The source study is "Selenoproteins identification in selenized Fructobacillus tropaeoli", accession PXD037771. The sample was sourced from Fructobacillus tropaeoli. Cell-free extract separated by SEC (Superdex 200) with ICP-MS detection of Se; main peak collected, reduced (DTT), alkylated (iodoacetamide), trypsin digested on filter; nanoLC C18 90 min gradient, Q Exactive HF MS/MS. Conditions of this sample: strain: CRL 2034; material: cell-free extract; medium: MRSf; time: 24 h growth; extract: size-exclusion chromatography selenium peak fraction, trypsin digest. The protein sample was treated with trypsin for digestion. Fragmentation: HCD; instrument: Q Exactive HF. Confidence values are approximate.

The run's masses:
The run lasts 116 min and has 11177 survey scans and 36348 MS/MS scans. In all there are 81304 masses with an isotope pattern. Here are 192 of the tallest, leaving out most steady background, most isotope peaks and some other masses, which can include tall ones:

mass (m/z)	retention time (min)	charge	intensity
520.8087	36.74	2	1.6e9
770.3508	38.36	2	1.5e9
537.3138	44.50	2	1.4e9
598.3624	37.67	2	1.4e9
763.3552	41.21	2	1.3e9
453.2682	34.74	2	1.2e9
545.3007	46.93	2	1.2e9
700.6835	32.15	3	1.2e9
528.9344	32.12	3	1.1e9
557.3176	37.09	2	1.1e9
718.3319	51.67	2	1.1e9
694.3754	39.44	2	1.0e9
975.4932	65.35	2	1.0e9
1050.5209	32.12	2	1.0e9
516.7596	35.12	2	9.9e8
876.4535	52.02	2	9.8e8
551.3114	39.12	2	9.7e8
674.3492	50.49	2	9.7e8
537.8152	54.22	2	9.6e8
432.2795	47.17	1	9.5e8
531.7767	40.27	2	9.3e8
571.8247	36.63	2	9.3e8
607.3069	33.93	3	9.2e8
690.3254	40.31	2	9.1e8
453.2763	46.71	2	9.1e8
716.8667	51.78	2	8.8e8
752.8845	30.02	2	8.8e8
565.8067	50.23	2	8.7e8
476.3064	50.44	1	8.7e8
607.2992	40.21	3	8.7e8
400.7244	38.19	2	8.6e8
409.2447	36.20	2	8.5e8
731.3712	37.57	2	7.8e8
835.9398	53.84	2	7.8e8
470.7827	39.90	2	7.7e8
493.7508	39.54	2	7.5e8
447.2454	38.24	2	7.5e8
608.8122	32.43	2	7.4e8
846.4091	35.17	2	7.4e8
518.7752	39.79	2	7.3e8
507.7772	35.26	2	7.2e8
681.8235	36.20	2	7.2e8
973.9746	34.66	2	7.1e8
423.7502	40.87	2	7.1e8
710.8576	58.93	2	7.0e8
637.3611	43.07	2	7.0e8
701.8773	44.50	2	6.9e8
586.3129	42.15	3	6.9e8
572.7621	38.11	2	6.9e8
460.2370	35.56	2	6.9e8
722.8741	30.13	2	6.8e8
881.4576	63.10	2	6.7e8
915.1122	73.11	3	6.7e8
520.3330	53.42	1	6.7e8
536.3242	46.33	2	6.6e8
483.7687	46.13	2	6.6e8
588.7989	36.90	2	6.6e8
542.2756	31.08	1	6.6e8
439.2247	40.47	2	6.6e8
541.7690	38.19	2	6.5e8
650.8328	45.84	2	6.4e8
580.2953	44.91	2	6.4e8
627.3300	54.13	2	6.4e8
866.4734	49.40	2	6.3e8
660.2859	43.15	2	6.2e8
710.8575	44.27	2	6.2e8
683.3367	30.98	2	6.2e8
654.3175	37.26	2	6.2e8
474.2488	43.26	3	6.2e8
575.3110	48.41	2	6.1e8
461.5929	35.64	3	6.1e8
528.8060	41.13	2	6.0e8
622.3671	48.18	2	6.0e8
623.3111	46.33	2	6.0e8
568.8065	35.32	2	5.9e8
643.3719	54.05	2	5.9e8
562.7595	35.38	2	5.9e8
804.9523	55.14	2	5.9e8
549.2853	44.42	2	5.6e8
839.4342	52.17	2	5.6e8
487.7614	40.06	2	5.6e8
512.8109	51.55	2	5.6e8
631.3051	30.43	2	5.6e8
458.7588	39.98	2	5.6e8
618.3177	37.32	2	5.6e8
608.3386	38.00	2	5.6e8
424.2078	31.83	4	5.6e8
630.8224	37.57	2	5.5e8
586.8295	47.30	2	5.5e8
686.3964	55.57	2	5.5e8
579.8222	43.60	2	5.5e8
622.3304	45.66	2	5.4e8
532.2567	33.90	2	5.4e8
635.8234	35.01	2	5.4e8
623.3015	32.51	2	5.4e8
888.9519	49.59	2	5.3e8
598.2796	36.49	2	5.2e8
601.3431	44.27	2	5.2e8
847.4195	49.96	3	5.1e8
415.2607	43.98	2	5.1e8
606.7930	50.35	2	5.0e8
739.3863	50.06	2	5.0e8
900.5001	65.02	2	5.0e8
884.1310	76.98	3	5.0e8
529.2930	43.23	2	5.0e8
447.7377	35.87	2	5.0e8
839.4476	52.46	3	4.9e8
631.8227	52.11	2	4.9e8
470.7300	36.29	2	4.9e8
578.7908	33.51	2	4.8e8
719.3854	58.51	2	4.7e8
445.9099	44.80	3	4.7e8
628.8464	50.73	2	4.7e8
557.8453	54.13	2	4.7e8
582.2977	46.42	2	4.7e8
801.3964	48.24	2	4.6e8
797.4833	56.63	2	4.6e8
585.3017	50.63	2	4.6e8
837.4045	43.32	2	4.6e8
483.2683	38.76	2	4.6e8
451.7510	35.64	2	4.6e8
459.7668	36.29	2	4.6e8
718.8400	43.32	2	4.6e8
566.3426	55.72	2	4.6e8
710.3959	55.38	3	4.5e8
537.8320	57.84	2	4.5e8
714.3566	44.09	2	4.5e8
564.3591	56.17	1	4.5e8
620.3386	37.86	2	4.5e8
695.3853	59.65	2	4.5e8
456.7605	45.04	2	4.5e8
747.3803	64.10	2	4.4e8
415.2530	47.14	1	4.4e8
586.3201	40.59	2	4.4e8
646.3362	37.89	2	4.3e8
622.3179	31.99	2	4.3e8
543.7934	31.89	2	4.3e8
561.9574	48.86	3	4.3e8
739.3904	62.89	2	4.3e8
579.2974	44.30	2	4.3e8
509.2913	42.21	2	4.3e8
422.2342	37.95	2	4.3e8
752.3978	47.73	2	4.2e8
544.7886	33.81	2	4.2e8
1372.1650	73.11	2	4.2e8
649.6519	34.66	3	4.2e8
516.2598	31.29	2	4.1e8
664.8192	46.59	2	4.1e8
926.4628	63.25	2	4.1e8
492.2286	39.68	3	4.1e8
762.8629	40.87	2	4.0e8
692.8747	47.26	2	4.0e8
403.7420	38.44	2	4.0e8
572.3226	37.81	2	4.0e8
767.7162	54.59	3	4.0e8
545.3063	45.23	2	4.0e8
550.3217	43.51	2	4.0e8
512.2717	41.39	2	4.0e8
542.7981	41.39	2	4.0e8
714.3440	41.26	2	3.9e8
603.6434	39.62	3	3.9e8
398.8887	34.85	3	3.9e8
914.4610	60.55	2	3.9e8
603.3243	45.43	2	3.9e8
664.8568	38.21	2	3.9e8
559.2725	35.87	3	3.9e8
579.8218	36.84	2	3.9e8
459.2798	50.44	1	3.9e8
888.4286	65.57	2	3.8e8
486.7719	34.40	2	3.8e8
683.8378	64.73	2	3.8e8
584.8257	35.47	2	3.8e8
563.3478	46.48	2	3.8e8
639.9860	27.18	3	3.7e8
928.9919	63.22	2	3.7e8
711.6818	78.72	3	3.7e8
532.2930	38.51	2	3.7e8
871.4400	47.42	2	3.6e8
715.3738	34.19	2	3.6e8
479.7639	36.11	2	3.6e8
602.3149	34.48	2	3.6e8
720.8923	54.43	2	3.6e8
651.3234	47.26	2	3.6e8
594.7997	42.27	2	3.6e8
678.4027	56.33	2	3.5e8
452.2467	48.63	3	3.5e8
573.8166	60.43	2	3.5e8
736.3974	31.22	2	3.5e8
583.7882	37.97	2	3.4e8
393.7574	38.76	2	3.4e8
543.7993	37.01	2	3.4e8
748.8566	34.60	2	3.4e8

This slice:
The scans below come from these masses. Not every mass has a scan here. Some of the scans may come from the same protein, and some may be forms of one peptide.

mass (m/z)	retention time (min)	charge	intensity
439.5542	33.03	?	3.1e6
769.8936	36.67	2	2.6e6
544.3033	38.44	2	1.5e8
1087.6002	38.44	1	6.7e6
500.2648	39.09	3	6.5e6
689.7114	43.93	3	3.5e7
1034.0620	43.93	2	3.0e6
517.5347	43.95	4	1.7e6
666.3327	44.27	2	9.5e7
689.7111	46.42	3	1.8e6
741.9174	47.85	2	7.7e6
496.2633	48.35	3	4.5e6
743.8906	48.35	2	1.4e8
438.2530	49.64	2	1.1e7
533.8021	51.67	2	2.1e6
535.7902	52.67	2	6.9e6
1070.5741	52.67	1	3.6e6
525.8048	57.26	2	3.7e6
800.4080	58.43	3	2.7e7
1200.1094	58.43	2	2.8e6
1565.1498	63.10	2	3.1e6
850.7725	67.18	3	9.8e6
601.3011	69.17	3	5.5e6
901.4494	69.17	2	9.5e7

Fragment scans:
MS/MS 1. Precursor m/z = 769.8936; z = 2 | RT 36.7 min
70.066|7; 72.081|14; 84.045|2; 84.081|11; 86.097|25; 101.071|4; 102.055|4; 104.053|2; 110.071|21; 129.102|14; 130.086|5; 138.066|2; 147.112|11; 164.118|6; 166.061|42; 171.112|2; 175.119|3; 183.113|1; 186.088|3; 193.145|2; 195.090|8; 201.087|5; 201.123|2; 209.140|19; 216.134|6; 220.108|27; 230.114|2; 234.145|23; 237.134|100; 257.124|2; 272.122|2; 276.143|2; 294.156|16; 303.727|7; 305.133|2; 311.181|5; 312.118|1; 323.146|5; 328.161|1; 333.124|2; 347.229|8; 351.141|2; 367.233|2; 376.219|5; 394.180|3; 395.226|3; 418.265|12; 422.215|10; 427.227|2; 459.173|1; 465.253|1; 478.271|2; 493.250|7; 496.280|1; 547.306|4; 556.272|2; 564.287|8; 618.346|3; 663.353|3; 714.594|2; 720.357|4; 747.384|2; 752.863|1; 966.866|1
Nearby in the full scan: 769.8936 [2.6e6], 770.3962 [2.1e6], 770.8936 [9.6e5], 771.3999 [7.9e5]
Putative peptide: VHGQAAVEEAEALSK
Confidence: 0.99
Other possibilities: none
Protein: Tyrosine--tRNA ligase (tyrS, A0A3F3HG44)
Peak identities:
Imm-V 72.081
Imm-E-H2O 84.045
Imm-K-NH3 84.081
Imm-L/I 86.097
Imm-Q 101.071
Imm-E 102.055
Imm-H 110.071
y1-H2O 129.102
y1-NH3 130.086
y1 147.112
internal AV 171.112
internal LS-H2O 183.113
internal GQ 186.088
internal EA 201.087
internal LS 201.123
a2 209.140
y2-H2O 216.134
y2 234.145
b2 237.134
internal GQA 257.124
internal AEA 272.122
b3-H2O 276.143
b3 294.156
internal HGQ 323.146
internal GQAA 328.161
y3 347.229
internal HGQA 394.180
y4 418.265
b4 422.215
internal EEAE 459.173
a5 465.253
b5 493.250
y5 547.306
b6 564.287
y6 618.346
b7 663.353
y14^2 720.357
y7 747.384

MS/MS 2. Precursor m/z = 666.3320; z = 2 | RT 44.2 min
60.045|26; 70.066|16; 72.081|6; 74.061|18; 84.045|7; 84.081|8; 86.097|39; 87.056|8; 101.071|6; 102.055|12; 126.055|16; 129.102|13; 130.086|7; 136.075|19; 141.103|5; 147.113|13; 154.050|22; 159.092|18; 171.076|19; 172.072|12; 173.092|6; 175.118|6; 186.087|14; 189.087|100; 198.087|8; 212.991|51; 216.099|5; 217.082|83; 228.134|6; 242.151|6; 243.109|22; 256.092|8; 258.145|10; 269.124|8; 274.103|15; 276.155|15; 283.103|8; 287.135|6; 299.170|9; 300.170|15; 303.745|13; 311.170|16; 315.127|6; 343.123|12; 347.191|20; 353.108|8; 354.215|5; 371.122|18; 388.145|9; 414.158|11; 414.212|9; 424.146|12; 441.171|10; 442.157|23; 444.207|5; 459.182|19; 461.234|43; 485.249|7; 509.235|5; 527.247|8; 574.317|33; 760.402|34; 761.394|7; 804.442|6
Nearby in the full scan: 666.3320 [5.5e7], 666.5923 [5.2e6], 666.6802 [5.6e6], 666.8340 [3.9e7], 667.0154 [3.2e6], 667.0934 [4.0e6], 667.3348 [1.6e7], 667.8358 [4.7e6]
Putative peptide: SEGNAIWLNAEK
Confidence: 0.99
Other possibilities: none
Protein: Tyrosine--tRNA ligase (tyrS, A0A3F3HG44)
Peak identities:
a1 60.045
Imm-E-H2O 84.045
Imm-K-NH3 84.081
Imm-L/I 86.097
Imm-N 87.056
Imm-E 102.055
y1-H2O 129.102
y1-NH3 130.086
y1 147.113
Imm-W 159.092
internal GN 172.072
internal NA 186.087
a2 189.087
b2 217.082
internal LN 228.134
internal GNA 243.109
b3-H2O 256.092
y2-H2O 258.145
b3 274.103
y2 276.155
internal NAI 299.170
internal IW 300.170
internal NAE 315.127
y3 347.191
b4-NH3 371.122
b4 388.145
internal WLN 414.212
b5-H2O 441.171
b5-NH3 442.157
y4-NH3 444.207
b5 459.182
y4 461.234
internal NAIW 485.249
y5 574.317
y6 760.402

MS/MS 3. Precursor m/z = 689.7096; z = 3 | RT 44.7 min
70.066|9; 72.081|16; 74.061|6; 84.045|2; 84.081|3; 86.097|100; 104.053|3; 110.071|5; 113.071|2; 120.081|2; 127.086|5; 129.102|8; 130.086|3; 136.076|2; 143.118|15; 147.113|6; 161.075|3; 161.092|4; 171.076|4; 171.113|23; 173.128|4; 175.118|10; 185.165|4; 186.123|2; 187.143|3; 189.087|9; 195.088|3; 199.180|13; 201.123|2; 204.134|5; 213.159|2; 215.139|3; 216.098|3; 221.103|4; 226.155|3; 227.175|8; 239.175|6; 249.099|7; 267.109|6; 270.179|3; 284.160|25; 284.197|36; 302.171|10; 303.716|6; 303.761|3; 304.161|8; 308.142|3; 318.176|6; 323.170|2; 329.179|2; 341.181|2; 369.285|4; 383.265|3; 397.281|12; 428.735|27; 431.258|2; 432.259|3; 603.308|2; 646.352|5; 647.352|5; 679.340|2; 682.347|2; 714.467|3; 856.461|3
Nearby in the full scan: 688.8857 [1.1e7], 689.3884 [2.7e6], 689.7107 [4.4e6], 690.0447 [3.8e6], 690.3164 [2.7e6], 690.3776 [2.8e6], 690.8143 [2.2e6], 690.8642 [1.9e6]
Putative peptide: AVIIVGGATGSIGDPRPTTER
Confidence: 0.90
Other possibilities: none
Protein: Tyrosine--tRNA ligase (tyrS, A0A3F3HG44)
Peak identities:
Imm-P 70.066
Imm-V 72.081
Imm-T 74.061
Imm-E-H2O 84.045
Imm-L/I 86.097
a2 143.118
b2 171.113
internal SI-CO 173.128
y1 175.118
internal VI-CO 185.165
internal II-CO 199.180
internal SI 201.123
internal VI 213.159
internal II 227.175
internal IVG 270.179
b3 284.197
y2 304.161
a4 369.285
internal IIVG 383.265
b4 397.281
y7^2 428.735
y5 603.308
internal PRPTTE 682.347
y7 856.461

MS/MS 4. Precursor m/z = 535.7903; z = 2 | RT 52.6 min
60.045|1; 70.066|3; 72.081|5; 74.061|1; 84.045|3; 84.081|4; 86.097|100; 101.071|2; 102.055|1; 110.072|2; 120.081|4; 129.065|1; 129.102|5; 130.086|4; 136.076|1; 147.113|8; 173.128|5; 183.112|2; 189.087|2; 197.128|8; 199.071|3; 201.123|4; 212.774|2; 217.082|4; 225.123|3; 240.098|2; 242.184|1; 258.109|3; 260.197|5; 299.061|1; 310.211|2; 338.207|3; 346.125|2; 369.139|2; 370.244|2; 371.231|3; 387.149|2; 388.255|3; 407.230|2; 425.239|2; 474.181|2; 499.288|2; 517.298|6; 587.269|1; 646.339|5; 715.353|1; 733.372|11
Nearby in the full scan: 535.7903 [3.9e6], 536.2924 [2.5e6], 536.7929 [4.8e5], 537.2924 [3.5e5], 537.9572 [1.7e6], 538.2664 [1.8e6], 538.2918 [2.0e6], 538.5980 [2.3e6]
Putative peptide: [Gln->pyro-Glu]-QLLSEEQLK
Confidence: 0.99
Other possibilities: none
Protein: Tyrosine--tRNA ligase (tyrS, A0A3F3HG44)
Peak identities:
Imm-S 60.045
a1 84.045
Imm-K-NH3 84.081
Imm-L/I 86.097
Imm-Q 101.071
Imm-E 102.055
y1-H2O 129.102
y1-NH3 130.086
y1 147.113
internal LS-CO 173.128
internal LS-H2O 183.112
internal SE-CO 189.087
a2 197.128
internal SE-H2O 199.071
internal LS 201.123
internal SE 217.082
b2 225.123
internal EQ-H2O 240.098
y2-H2O 242.184
internal EQ 258.109
y2 260.197
a3 310.211
b3 338.207
internal SEE 346.125
internal EEQ-H2O 369.139
y3-H2O 370.244
y3-NH3 371.231
internal EEQ 387.149
y3 388.255
b4-H2O 407.230
b4 425.239
internal SEEQ 474.181
y4-H2O 499.288
y4 517.298
y5 646.339
y6 733.372

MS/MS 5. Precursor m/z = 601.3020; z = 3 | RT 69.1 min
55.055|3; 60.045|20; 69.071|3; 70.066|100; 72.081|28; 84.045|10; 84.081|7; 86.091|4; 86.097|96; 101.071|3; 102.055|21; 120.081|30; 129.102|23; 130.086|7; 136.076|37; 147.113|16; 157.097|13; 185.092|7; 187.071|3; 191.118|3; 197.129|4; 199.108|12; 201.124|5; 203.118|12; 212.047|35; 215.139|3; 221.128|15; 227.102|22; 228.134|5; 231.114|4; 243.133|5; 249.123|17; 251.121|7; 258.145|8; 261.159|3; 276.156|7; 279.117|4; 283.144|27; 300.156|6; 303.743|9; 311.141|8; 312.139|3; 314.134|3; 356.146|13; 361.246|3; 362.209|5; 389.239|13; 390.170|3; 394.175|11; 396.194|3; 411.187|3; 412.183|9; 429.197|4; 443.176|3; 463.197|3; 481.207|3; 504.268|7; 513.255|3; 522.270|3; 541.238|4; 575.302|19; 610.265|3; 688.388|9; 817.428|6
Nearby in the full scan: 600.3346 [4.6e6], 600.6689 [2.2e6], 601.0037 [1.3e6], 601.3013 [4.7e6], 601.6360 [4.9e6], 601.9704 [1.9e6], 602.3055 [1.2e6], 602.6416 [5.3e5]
Putative peptide: YFTFLSPEEIADLEK
Confidence: 0.99
Other possibilities: none
Protein: Tyrosine--tRNA ligase (tyrS, A0A3F3HG44)
Peak identities:
Imm-S 60.045
Imm-P 70.066
Imm-E-H2O 84.045
Imm-K-NH3 84.081
Imm-L/I 86.097
Imm-E 102.055
Imm-F 120.081
y1-H2O 129.102
y1-NH3 130.086
Imm-Y 136.076
y1 147.113
internal SP-CO 157.097
internal SP 185.092
internal AD 187.071
internal PE-CO 199.108
internal LS 201.124
internal EI-CO 215.139
internal FT-CO 221.128
internal PE 227.102
internal FT-H2O 231.114
internal EI 243.133
internal FT 249.123
y2-H2O 258.145
internal FL 261.159
y2 276.156
a2 283.144
internal IAD 300.156
b2 311.141
internal SPE 314.134
internal PEE 356.146
internal TFL 362.209
y3 389.239
b3-H2O 394.175
internal FTF 396.194
b3 412.183
internal EIAD 429.197
internal SPEE 443.176
y4 504.268
y9-H2O^2 513.255
y9^2 522.270
b4-H2O 541.238
y5 575.302
y6 688.388
y7 817.428

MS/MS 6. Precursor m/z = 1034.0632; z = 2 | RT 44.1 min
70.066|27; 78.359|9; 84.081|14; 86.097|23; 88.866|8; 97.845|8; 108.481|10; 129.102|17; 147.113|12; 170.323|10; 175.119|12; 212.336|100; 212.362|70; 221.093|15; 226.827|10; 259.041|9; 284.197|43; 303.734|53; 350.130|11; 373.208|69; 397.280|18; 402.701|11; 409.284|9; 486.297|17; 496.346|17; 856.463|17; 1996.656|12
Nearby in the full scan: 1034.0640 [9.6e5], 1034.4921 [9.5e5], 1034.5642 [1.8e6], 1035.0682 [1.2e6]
Same neutral mass as scan 3, in a different charge state. The peaks in common include that scan's b3, b4, y1 and y7.
Putative peptide: AVIIVGGATGSIGDPRPTTER
Confidence: 0.90
Other possibilities: none
Protein: Tyrosine--tRNA ligase (tyrS, A0A3F3HG44)
Peak identities:
Imm-P 70.066
Imm-L/I 86.097
y1 175.119
b3 284.197
b4 397.280
b5 496.346
y7 856.463

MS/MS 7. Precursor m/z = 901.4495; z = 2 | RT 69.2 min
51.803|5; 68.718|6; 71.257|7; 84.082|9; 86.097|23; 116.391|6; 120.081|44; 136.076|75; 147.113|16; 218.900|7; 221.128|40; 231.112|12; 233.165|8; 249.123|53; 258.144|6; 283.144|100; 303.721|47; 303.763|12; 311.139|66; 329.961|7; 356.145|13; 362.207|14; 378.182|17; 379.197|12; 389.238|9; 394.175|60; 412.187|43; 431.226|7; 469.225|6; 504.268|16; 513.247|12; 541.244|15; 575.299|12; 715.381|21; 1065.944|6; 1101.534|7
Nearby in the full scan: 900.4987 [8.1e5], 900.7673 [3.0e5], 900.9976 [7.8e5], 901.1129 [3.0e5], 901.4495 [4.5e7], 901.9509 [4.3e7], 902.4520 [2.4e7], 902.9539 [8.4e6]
The same neutral mass as scan 5, in a different charge state and at about the same time. Recurring here: scan 5's b2, b3, y1, y3, y4 and y5.
Putative peptide: YFTFLSPEEIADLEK
Confidence: 0.90
Other possibilities: none
Protein: Tyrosine--tRNA ligase (tyrS, A0A3F3HG44)
Peak identities:
Imm-K-NH3 84.082
Imm-L/I 86.097
Imm-F 120.081
Imm-Y 136.076
y1 147.113
internal FT-CO 221.128
internal FT-H2O 231.112
internal FT 249.123
y2-H2O 258.144
a2 283.144
b2 311.139
internal PEE 356.145
internal TFL 362.207
y3 389.238
b3-H2O 394.175
b3 412.187
y4 504.268
b4-H2O 541.244
y5 575.299

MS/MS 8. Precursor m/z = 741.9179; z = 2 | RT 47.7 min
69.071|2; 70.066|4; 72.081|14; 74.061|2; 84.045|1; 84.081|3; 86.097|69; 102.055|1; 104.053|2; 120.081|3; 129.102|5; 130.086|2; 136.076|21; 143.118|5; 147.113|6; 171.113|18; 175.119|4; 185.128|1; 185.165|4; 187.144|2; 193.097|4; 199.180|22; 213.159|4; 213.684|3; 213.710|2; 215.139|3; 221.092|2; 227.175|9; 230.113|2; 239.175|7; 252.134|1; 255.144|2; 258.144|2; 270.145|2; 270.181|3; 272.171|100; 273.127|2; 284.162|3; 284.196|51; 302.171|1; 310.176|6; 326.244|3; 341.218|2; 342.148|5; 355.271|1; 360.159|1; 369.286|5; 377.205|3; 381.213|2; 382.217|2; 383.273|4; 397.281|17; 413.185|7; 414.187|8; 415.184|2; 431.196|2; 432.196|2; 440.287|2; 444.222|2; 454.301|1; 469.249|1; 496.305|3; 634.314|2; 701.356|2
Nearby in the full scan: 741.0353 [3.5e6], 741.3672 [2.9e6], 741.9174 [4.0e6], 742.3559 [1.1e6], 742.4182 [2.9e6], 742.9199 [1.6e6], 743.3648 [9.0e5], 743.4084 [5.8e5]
Putative peptide: AVIIVGGATGSIGDPR
Confidence: 0.45
Other possibilities: none
Protein: Tyrosine--tRNA ligase (tyrS, A0A3F3HG44), if the peptide is right
Peak identities:
Imm-P 70.066
Imm-V 72.081
Imm-T 74.061
Imm-L/I 86.097
a2 143.118
b2 171.113
y1 175.119
internal VI-CO 185.165
internal II-CO 199.180
internal VI 213.159
internal II 227.175
internal GAT 230.113
y2-NH3 255.144
internal GSI 258.144
internal IVG 270.181
y2 272.171
b3 284.196
internal VII 326.244
a4 369.286
b4 397.281
y4 444.222
y7 701.356

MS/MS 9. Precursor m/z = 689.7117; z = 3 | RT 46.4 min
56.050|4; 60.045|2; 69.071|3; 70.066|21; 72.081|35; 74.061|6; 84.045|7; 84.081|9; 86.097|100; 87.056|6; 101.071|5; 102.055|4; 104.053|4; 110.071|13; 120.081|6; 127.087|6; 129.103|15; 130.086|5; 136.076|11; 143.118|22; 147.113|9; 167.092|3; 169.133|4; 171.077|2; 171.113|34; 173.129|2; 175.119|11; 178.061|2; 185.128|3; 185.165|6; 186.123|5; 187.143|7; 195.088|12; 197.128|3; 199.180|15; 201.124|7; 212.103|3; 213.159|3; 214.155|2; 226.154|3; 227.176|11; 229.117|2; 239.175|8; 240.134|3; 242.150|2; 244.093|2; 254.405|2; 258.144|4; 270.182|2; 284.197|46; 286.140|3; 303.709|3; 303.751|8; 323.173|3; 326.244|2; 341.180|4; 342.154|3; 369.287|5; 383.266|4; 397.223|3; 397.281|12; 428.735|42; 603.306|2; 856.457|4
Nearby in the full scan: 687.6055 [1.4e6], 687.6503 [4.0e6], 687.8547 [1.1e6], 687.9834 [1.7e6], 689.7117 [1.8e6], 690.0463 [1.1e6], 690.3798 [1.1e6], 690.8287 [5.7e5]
The same neutral mass as scan 6, at another charge, but 2 min later. Shared peaks include scan 6's b3, b4, y1 and y7.
Putative peptide: AVIIVGGATGSIGDPRPTTER
Confidence: 0.90
Other possibilities: none
Protein: Tyrosine--tRNA ligase (tyrS, A0A3F3HG44)
Peak identities:
Imm-S 60.045
Imm-P 70.066
Imm-V 72.081
Imm-T 74.061
Imm-E-H2O 84.045
Imm-L/I 86.097
Imm-E 102.055
a2 143.118
b2 171.113
internal SI-CO 173.129
y1 175.119
internal VI-CO 185.165
internal II-CO 199.180
internal SI 201.124
internal VI 213.159
internal II 227.176
internal GSI-H2O 240.134
internal GSI 258.144
internal IVG 270.182
b3 284.197
internal IGD 286.140
internal VII 326.244
a4 369.287
internal IIVG 383.266
b4 397.281
y7^2 428.735
y5 603.306
y7 856.457

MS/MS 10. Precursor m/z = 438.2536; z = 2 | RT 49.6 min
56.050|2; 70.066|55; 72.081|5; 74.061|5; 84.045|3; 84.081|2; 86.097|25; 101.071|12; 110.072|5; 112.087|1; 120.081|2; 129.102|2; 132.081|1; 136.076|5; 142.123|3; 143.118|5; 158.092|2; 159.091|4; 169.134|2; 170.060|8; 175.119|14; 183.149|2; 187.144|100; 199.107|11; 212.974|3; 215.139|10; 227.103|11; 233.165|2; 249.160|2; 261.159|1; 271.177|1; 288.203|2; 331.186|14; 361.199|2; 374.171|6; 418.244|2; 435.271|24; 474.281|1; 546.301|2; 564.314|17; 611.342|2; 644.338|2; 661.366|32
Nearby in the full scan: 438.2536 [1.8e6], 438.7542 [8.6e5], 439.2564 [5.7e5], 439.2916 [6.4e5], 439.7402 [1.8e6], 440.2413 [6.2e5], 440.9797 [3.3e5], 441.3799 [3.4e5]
Putative peptide: TLPEFLR
Confidence: 0.99
Other possibilities: none
Protein: Tyrosine--tRNA ligase (tyrS, A0A3F3HG44)
Peak identities:
Imm-P 70.066
a1 74.061
Imm-E-H2O 84.045
Imm-L/I 86.097
Imm-R-NH3 112.087
Imm-F 120.081
y1-NH3 158.092
y1 175.119
a2 187.144
internal PE-CO 199.107
b2 215.139
internal PE 227.103
internal FL-CO 233.165
internal FL 261.159
y2-NH3 271.177
y2 288.203
y5^2 331.186
internal PEF 374.171
y3-NH3 418.244
y3 435.271
y4-H2O 546.301
y4 564.314
y5-NH3 644.338
y5 661.366

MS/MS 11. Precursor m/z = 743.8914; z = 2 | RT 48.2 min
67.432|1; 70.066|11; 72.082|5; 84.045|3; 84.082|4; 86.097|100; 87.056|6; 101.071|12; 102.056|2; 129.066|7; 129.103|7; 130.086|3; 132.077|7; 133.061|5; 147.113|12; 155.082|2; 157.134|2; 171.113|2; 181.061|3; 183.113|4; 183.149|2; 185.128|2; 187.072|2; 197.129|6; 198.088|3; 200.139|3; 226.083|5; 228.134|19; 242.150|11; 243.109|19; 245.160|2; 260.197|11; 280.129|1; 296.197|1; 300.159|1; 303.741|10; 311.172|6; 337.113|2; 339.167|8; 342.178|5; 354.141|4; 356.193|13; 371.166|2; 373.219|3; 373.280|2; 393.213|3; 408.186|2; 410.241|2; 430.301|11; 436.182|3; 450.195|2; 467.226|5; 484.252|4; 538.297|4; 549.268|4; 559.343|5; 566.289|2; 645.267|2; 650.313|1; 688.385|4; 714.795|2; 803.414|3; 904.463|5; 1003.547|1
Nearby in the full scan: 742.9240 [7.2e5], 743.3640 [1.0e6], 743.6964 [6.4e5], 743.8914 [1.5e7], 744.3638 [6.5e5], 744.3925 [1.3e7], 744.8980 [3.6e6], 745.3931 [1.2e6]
Putative peptide: GALNQVTDEEGLLK
Confidence: 0.99
Other possibilities: none
Protein: Tyrosine--tRNA ligase (tyrS, A0A3F3HG44)
Peak identities:
Imm-V 72.082
Imm-E-H2O 84.045
Imm-K-NH3 84.082
Imm-L/I 86.097
Imm-N 87.056
a2 101.071
Imm-E 102.056
b2 129.066
y1-H2O 129.103
y1-NH3 130.086
y1 147.113
internal AL-CO 157.134
internal GL 171.113
internal AL 185.128
internal EG 187.072
internal LN-CO 200.139
internal LN 228.134
b3 242.150
internal NQ 243.109
y2 260.197
b4-NH3 339.167
internal NQV 342.178
b4 356.193
y3 373.280
y4 430.301
b5-NH3 467.226
b5 484.252
y5 559.343
y6 688.385
y7 803.414
y8 904.463

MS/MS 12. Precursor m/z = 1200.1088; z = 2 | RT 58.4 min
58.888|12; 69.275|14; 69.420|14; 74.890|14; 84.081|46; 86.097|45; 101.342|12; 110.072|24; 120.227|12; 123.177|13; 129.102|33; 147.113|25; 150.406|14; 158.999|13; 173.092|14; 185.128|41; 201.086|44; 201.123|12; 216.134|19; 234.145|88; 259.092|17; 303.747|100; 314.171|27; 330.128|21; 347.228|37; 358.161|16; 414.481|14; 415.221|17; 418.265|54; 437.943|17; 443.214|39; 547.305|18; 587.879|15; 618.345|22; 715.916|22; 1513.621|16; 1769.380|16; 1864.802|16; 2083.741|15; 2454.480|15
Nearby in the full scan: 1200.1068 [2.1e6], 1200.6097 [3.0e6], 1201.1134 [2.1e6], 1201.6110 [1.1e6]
Relative to scan 1, the neutral mass is about 860.43 Da heavier. Recurring here: scan 1's y1, y2, y3, y4, y5 and y6.
Putative peptide: LAEEVTAFVHGQAAVEEAEALSK
Confidence: 0.90
Other possibilities: none
Protein: Tyrosine--tRNA ligase (tyrS, A0A3F3HG44)
Peak identities:
Imm-K-NH3 84.081
Imm-L/I 86.097
Imm-H 110.072
y1-H2O 129.102
y1 147.113
internal TA 173.092
b2 185.128
internal AE 201.086
internal VT 201.123
y2-H2O 216.134
y2 234.145
internal EE 259.092
b3 314.171
internal AEE 330.128
y3 347.228
internal EEV 358.161
a4 415.221
y4 418.265
b4 443.214
y5 547.305
y6 618.345

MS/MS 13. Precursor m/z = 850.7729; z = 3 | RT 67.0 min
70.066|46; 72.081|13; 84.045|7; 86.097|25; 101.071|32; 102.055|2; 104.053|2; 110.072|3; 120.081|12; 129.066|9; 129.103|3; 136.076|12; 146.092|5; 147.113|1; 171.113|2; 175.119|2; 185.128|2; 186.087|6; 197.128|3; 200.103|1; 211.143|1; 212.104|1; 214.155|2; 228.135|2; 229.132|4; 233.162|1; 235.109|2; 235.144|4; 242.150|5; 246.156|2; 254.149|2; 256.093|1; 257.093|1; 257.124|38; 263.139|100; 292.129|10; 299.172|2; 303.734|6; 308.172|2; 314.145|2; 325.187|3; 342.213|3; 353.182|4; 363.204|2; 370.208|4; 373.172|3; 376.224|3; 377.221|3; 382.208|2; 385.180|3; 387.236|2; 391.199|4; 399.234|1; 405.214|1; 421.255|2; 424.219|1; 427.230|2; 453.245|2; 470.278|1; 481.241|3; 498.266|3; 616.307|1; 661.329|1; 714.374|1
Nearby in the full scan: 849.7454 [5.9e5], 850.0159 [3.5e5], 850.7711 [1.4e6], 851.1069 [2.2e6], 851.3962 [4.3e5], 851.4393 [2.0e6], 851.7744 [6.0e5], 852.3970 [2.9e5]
Putative peptide: AGQIGAYVGTDPTADSLHLGHLIPF
Confidence: 0.90
Other possibilities: none
Protein: Tyrosine--tRNA ligase (tyrS, A0A3F3HG44)
Peak identities:
Imm-P 70.066
Imm-V 72.081
Imm-Q-NH3 84.045
Imm-L/I 86.097
a2 101.071
Imm-H 110.072
Imm-F 120.081
b2 129.066
Imm-Y 136.076
internal IG 171.113
internal GQ 186.087
internal IP 211.143
internal QI-CO 214.155
a3 229.132
internal AY 235.109
internal QI 242.150
b3 257.124
y2 263.139
internal GAY 292.129
internal GQI 299.172
internal HLG 308.172
a4 342.213
b4-NH3 353.182
b4 370.208
internal VGTD 373.172
y3 376.224
internal GAYV 391.199
a5 399.234
internal IGAY 405.214
internal LHLG 421.255
b5 427.230
b6-NH3 481.241
b6 498.266
b7 661.329

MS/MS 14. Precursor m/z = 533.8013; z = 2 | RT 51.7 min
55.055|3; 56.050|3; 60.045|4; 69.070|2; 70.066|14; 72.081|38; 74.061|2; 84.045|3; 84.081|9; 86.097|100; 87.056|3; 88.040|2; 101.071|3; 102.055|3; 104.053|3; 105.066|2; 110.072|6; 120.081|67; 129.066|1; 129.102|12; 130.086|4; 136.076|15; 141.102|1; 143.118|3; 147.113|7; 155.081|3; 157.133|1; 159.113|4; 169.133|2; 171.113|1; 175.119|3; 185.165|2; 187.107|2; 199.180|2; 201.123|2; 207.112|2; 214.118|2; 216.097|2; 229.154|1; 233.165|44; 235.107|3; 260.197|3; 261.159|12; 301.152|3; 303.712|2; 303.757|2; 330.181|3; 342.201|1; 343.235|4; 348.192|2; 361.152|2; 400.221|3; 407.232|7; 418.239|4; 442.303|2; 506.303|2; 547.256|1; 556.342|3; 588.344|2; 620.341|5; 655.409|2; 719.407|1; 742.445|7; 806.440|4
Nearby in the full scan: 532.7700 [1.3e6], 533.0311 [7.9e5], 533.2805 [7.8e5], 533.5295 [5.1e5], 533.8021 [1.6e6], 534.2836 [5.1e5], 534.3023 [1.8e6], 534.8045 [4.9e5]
Putative peptide: LFSVNVM[Oxidation]LK
Confidence: 0.99
Other possibilities: none
Protein: Tyrosine--tRNA ligase (tyrS, A0A3F3HG44)
Peak identities:
Imm-S 60.045
Imm-V 72.081
Imm-K-NH3 84.081
Imm-L/I 86.097
Imm-N 87.056
Imm-M 104.053
Imm-F 120.081
y1-H2O 129.102
y1-NH3 130.086
y1 147.113
internal SV-CO 159.113
internal SV 187.107
internal FS-CO 207.112
internal VN 214.118
a2 233.165
internal FS 235.107
y2 260.197
b2 261.159
internal SVN 301.152
b3-H2O 330.181
y3-CH4SO 343.235
b3 348.192
internal NVM[Oxidation] 361.152
internal SVNV 400.221
y3 407.232
y4-CH4SO 442.303
y4 506.303
y5-CH4SO 556.342
y5 620.341
y6-CH4SO 655.409
y6 719.407
y7-CH4SO 742.445
y7 806.440

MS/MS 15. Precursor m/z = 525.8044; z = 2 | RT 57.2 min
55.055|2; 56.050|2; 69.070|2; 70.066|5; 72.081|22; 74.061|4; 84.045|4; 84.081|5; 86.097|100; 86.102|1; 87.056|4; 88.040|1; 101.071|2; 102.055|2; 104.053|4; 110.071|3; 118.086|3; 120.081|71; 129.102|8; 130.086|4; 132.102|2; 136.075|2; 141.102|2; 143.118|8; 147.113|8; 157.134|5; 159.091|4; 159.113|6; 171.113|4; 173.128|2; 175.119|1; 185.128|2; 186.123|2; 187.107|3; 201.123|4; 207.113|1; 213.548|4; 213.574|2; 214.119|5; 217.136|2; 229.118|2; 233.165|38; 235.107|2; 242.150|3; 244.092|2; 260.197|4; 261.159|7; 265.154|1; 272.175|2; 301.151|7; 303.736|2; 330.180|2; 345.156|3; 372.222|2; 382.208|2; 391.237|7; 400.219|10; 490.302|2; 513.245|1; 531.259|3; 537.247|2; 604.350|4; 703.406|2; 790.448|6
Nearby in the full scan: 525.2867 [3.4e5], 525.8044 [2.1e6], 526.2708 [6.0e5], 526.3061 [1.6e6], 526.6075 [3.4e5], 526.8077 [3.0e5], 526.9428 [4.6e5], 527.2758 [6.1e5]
Compared with scan 14, this peptide measures about 15.99 Da lighter. The peaks in common include that scan's b2, y1 and y2. Moved by the same mass: scan 14's y3 to 391.237, y4 to 490.302, y5 to 604.350, y7 to 790.448.
Putative peptide: LFSVNVMLK
Confidence: 0.99
Other possibilities: none
Protein: Tyrosine--tRNA ligase (tyrS, A0A3F3HG44)
Peak identities:
Imm-V 72.081
Imm-K-NH3 84.081
Imm-L/I 86.097
Imm-N 87.056
Imm-M 104.053
Imm-F 120.081
y1-H2O 129.102
y1-NH3 130.086
y1 147.113
internal SV-CO 159.113
internal VN-CO 186.123
internal SV 187.107
internal FS-CO 207.113
internal VN 214.119
a2 233.165
internal FS 235.107
y2 260.197
b2 261.159
internal SVN 301.151
b3-H2O 330.180
internal NVM 345.156
y3 391.237
internal SVNV 400.219
y4 490.302
y5 604.350
y7 790.448

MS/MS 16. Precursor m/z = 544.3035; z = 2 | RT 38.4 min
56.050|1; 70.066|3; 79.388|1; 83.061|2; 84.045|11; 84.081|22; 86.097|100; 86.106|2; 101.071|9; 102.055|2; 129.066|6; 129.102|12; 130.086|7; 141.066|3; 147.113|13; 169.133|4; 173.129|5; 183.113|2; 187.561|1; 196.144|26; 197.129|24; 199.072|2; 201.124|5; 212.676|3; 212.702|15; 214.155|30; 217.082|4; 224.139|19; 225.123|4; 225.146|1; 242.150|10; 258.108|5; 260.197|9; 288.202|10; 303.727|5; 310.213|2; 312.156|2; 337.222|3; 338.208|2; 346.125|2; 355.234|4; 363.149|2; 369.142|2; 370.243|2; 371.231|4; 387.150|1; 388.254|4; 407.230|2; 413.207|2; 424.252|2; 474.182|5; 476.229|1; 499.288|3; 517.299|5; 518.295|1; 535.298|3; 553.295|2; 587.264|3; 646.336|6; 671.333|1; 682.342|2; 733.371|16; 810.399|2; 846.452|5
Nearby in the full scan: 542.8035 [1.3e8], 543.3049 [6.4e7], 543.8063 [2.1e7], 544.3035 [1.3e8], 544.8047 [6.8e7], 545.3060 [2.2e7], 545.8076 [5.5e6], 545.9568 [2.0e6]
Compared with scan 4, the neutral mass is about 17.03 Da heavier. Shared peaks include scan 4's y1, y2, y3, y4, y5 and y6. Shifted by that mass: that scan's b2 to 242.150, b3 to 355.234.
Putative peptide: QLLSEEQLK
Confidence: 0.99
Other possibilities: none
Protein: Tyrosine--tRNA ligase (tyrS, A0A3F3HG44)
Peak identities:
Imm-E-H2O 84.045
Imm-K-NH3 84.081
Imm-L/I 86.097
a1 101.071
Imm-E 102.055
y1-H2O 129.102
y1-NH3 130.086
y1 147.113
internal LS-CO 173.129
internal LS-H2O 183.113
internal SE-H2O 199.072
internal LS 201.124
a2 214.155
internal SE 217.082
b2-H2O 224.139
b2-NH3 225.123
b2 242.150
internal EQ 258.108
y2 260.197
b3-H2O 337.222
b3-NH3 338.208
internal SEE 346.125
b3 355.234
internal EEQ-H2O 369.142
y3-H2O 370.243
y3-NH3 371.231
internal EEQ 387.150
y3 388.254
b4-H2O 424.252
internal SEEQ 474.182
y4-H2O 499.288
y4 517.299
precursor-H2O^2 535.298
b5-H2O 553.295
y5 646.336
b6-H2O 682.342
y6 733.371
b7-H2O 810.399
y7 846.452

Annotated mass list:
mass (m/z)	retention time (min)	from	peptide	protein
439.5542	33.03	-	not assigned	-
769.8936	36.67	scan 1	VHGQAAVEEAEALSK	tyrS
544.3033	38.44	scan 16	QLLSEEQLK	tyrS
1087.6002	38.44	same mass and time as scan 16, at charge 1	QLLSEEQLK	tyrS
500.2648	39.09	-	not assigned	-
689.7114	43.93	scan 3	AVIIVGGATGSIGDPRPTTER	tyrS
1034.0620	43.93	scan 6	AVIIVGGATGSIGDPRPTTER	tyrS
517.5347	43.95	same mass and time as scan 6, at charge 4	AVIIVGGATGSIGDPRPTTER	tyrS
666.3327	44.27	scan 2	SEGNAIWLNAEK	tyrS
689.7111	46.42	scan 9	AVIIVGGATGSIGDPRPTTER	tyrS
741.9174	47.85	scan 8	AVIIVGGATGSIGDPR (only a guess)	tyrS, if the peptide is right
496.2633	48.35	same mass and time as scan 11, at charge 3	GALNQVTDEEGLLK	tyrS
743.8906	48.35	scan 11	GALNQVTDEEGLLK	tyrS
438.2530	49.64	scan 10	TLPEFLR	tyrS
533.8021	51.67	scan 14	LFSVNVM[Oxidation]LK	tyrS
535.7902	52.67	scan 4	[Gln->pyro-Glu]-QLLSEEQLK	tyrS
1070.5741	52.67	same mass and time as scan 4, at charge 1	[Gln->pyro-Glu]-QLLSEEQLK	tyrS
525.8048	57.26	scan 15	LFSVNVMLK	tyrS
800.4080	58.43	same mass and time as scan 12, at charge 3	LAEEVTAFVHGQAAVEEAEALSK	tyrS
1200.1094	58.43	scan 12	LAEEVTAFVHGQAAVEEAEALSK	tyrS
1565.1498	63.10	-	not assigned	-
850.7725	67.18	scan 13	AGQIGAYVGTDPTADSLHLGHLIPF	tyrS
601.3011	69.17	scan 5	YFTFLSPEEIADLEK	tyrS
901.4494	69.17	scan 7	YFTFLSPEEIADLEK	tyrS

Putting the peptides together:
- Scans 1, 2, 3, 4, 5, 6, 7, 9, 10, 11, 12, 13, 14, 15 and 16: 10 peptides of Tyrosine--tRNA ligase (tyrS, A0A3F3HG44). These scans cover residues 11-24, 28-52, 65-94, 126-132, 137-145, 230-241, 265-279 and 294-316 of its 415 residues. Scan 8 may belong here too.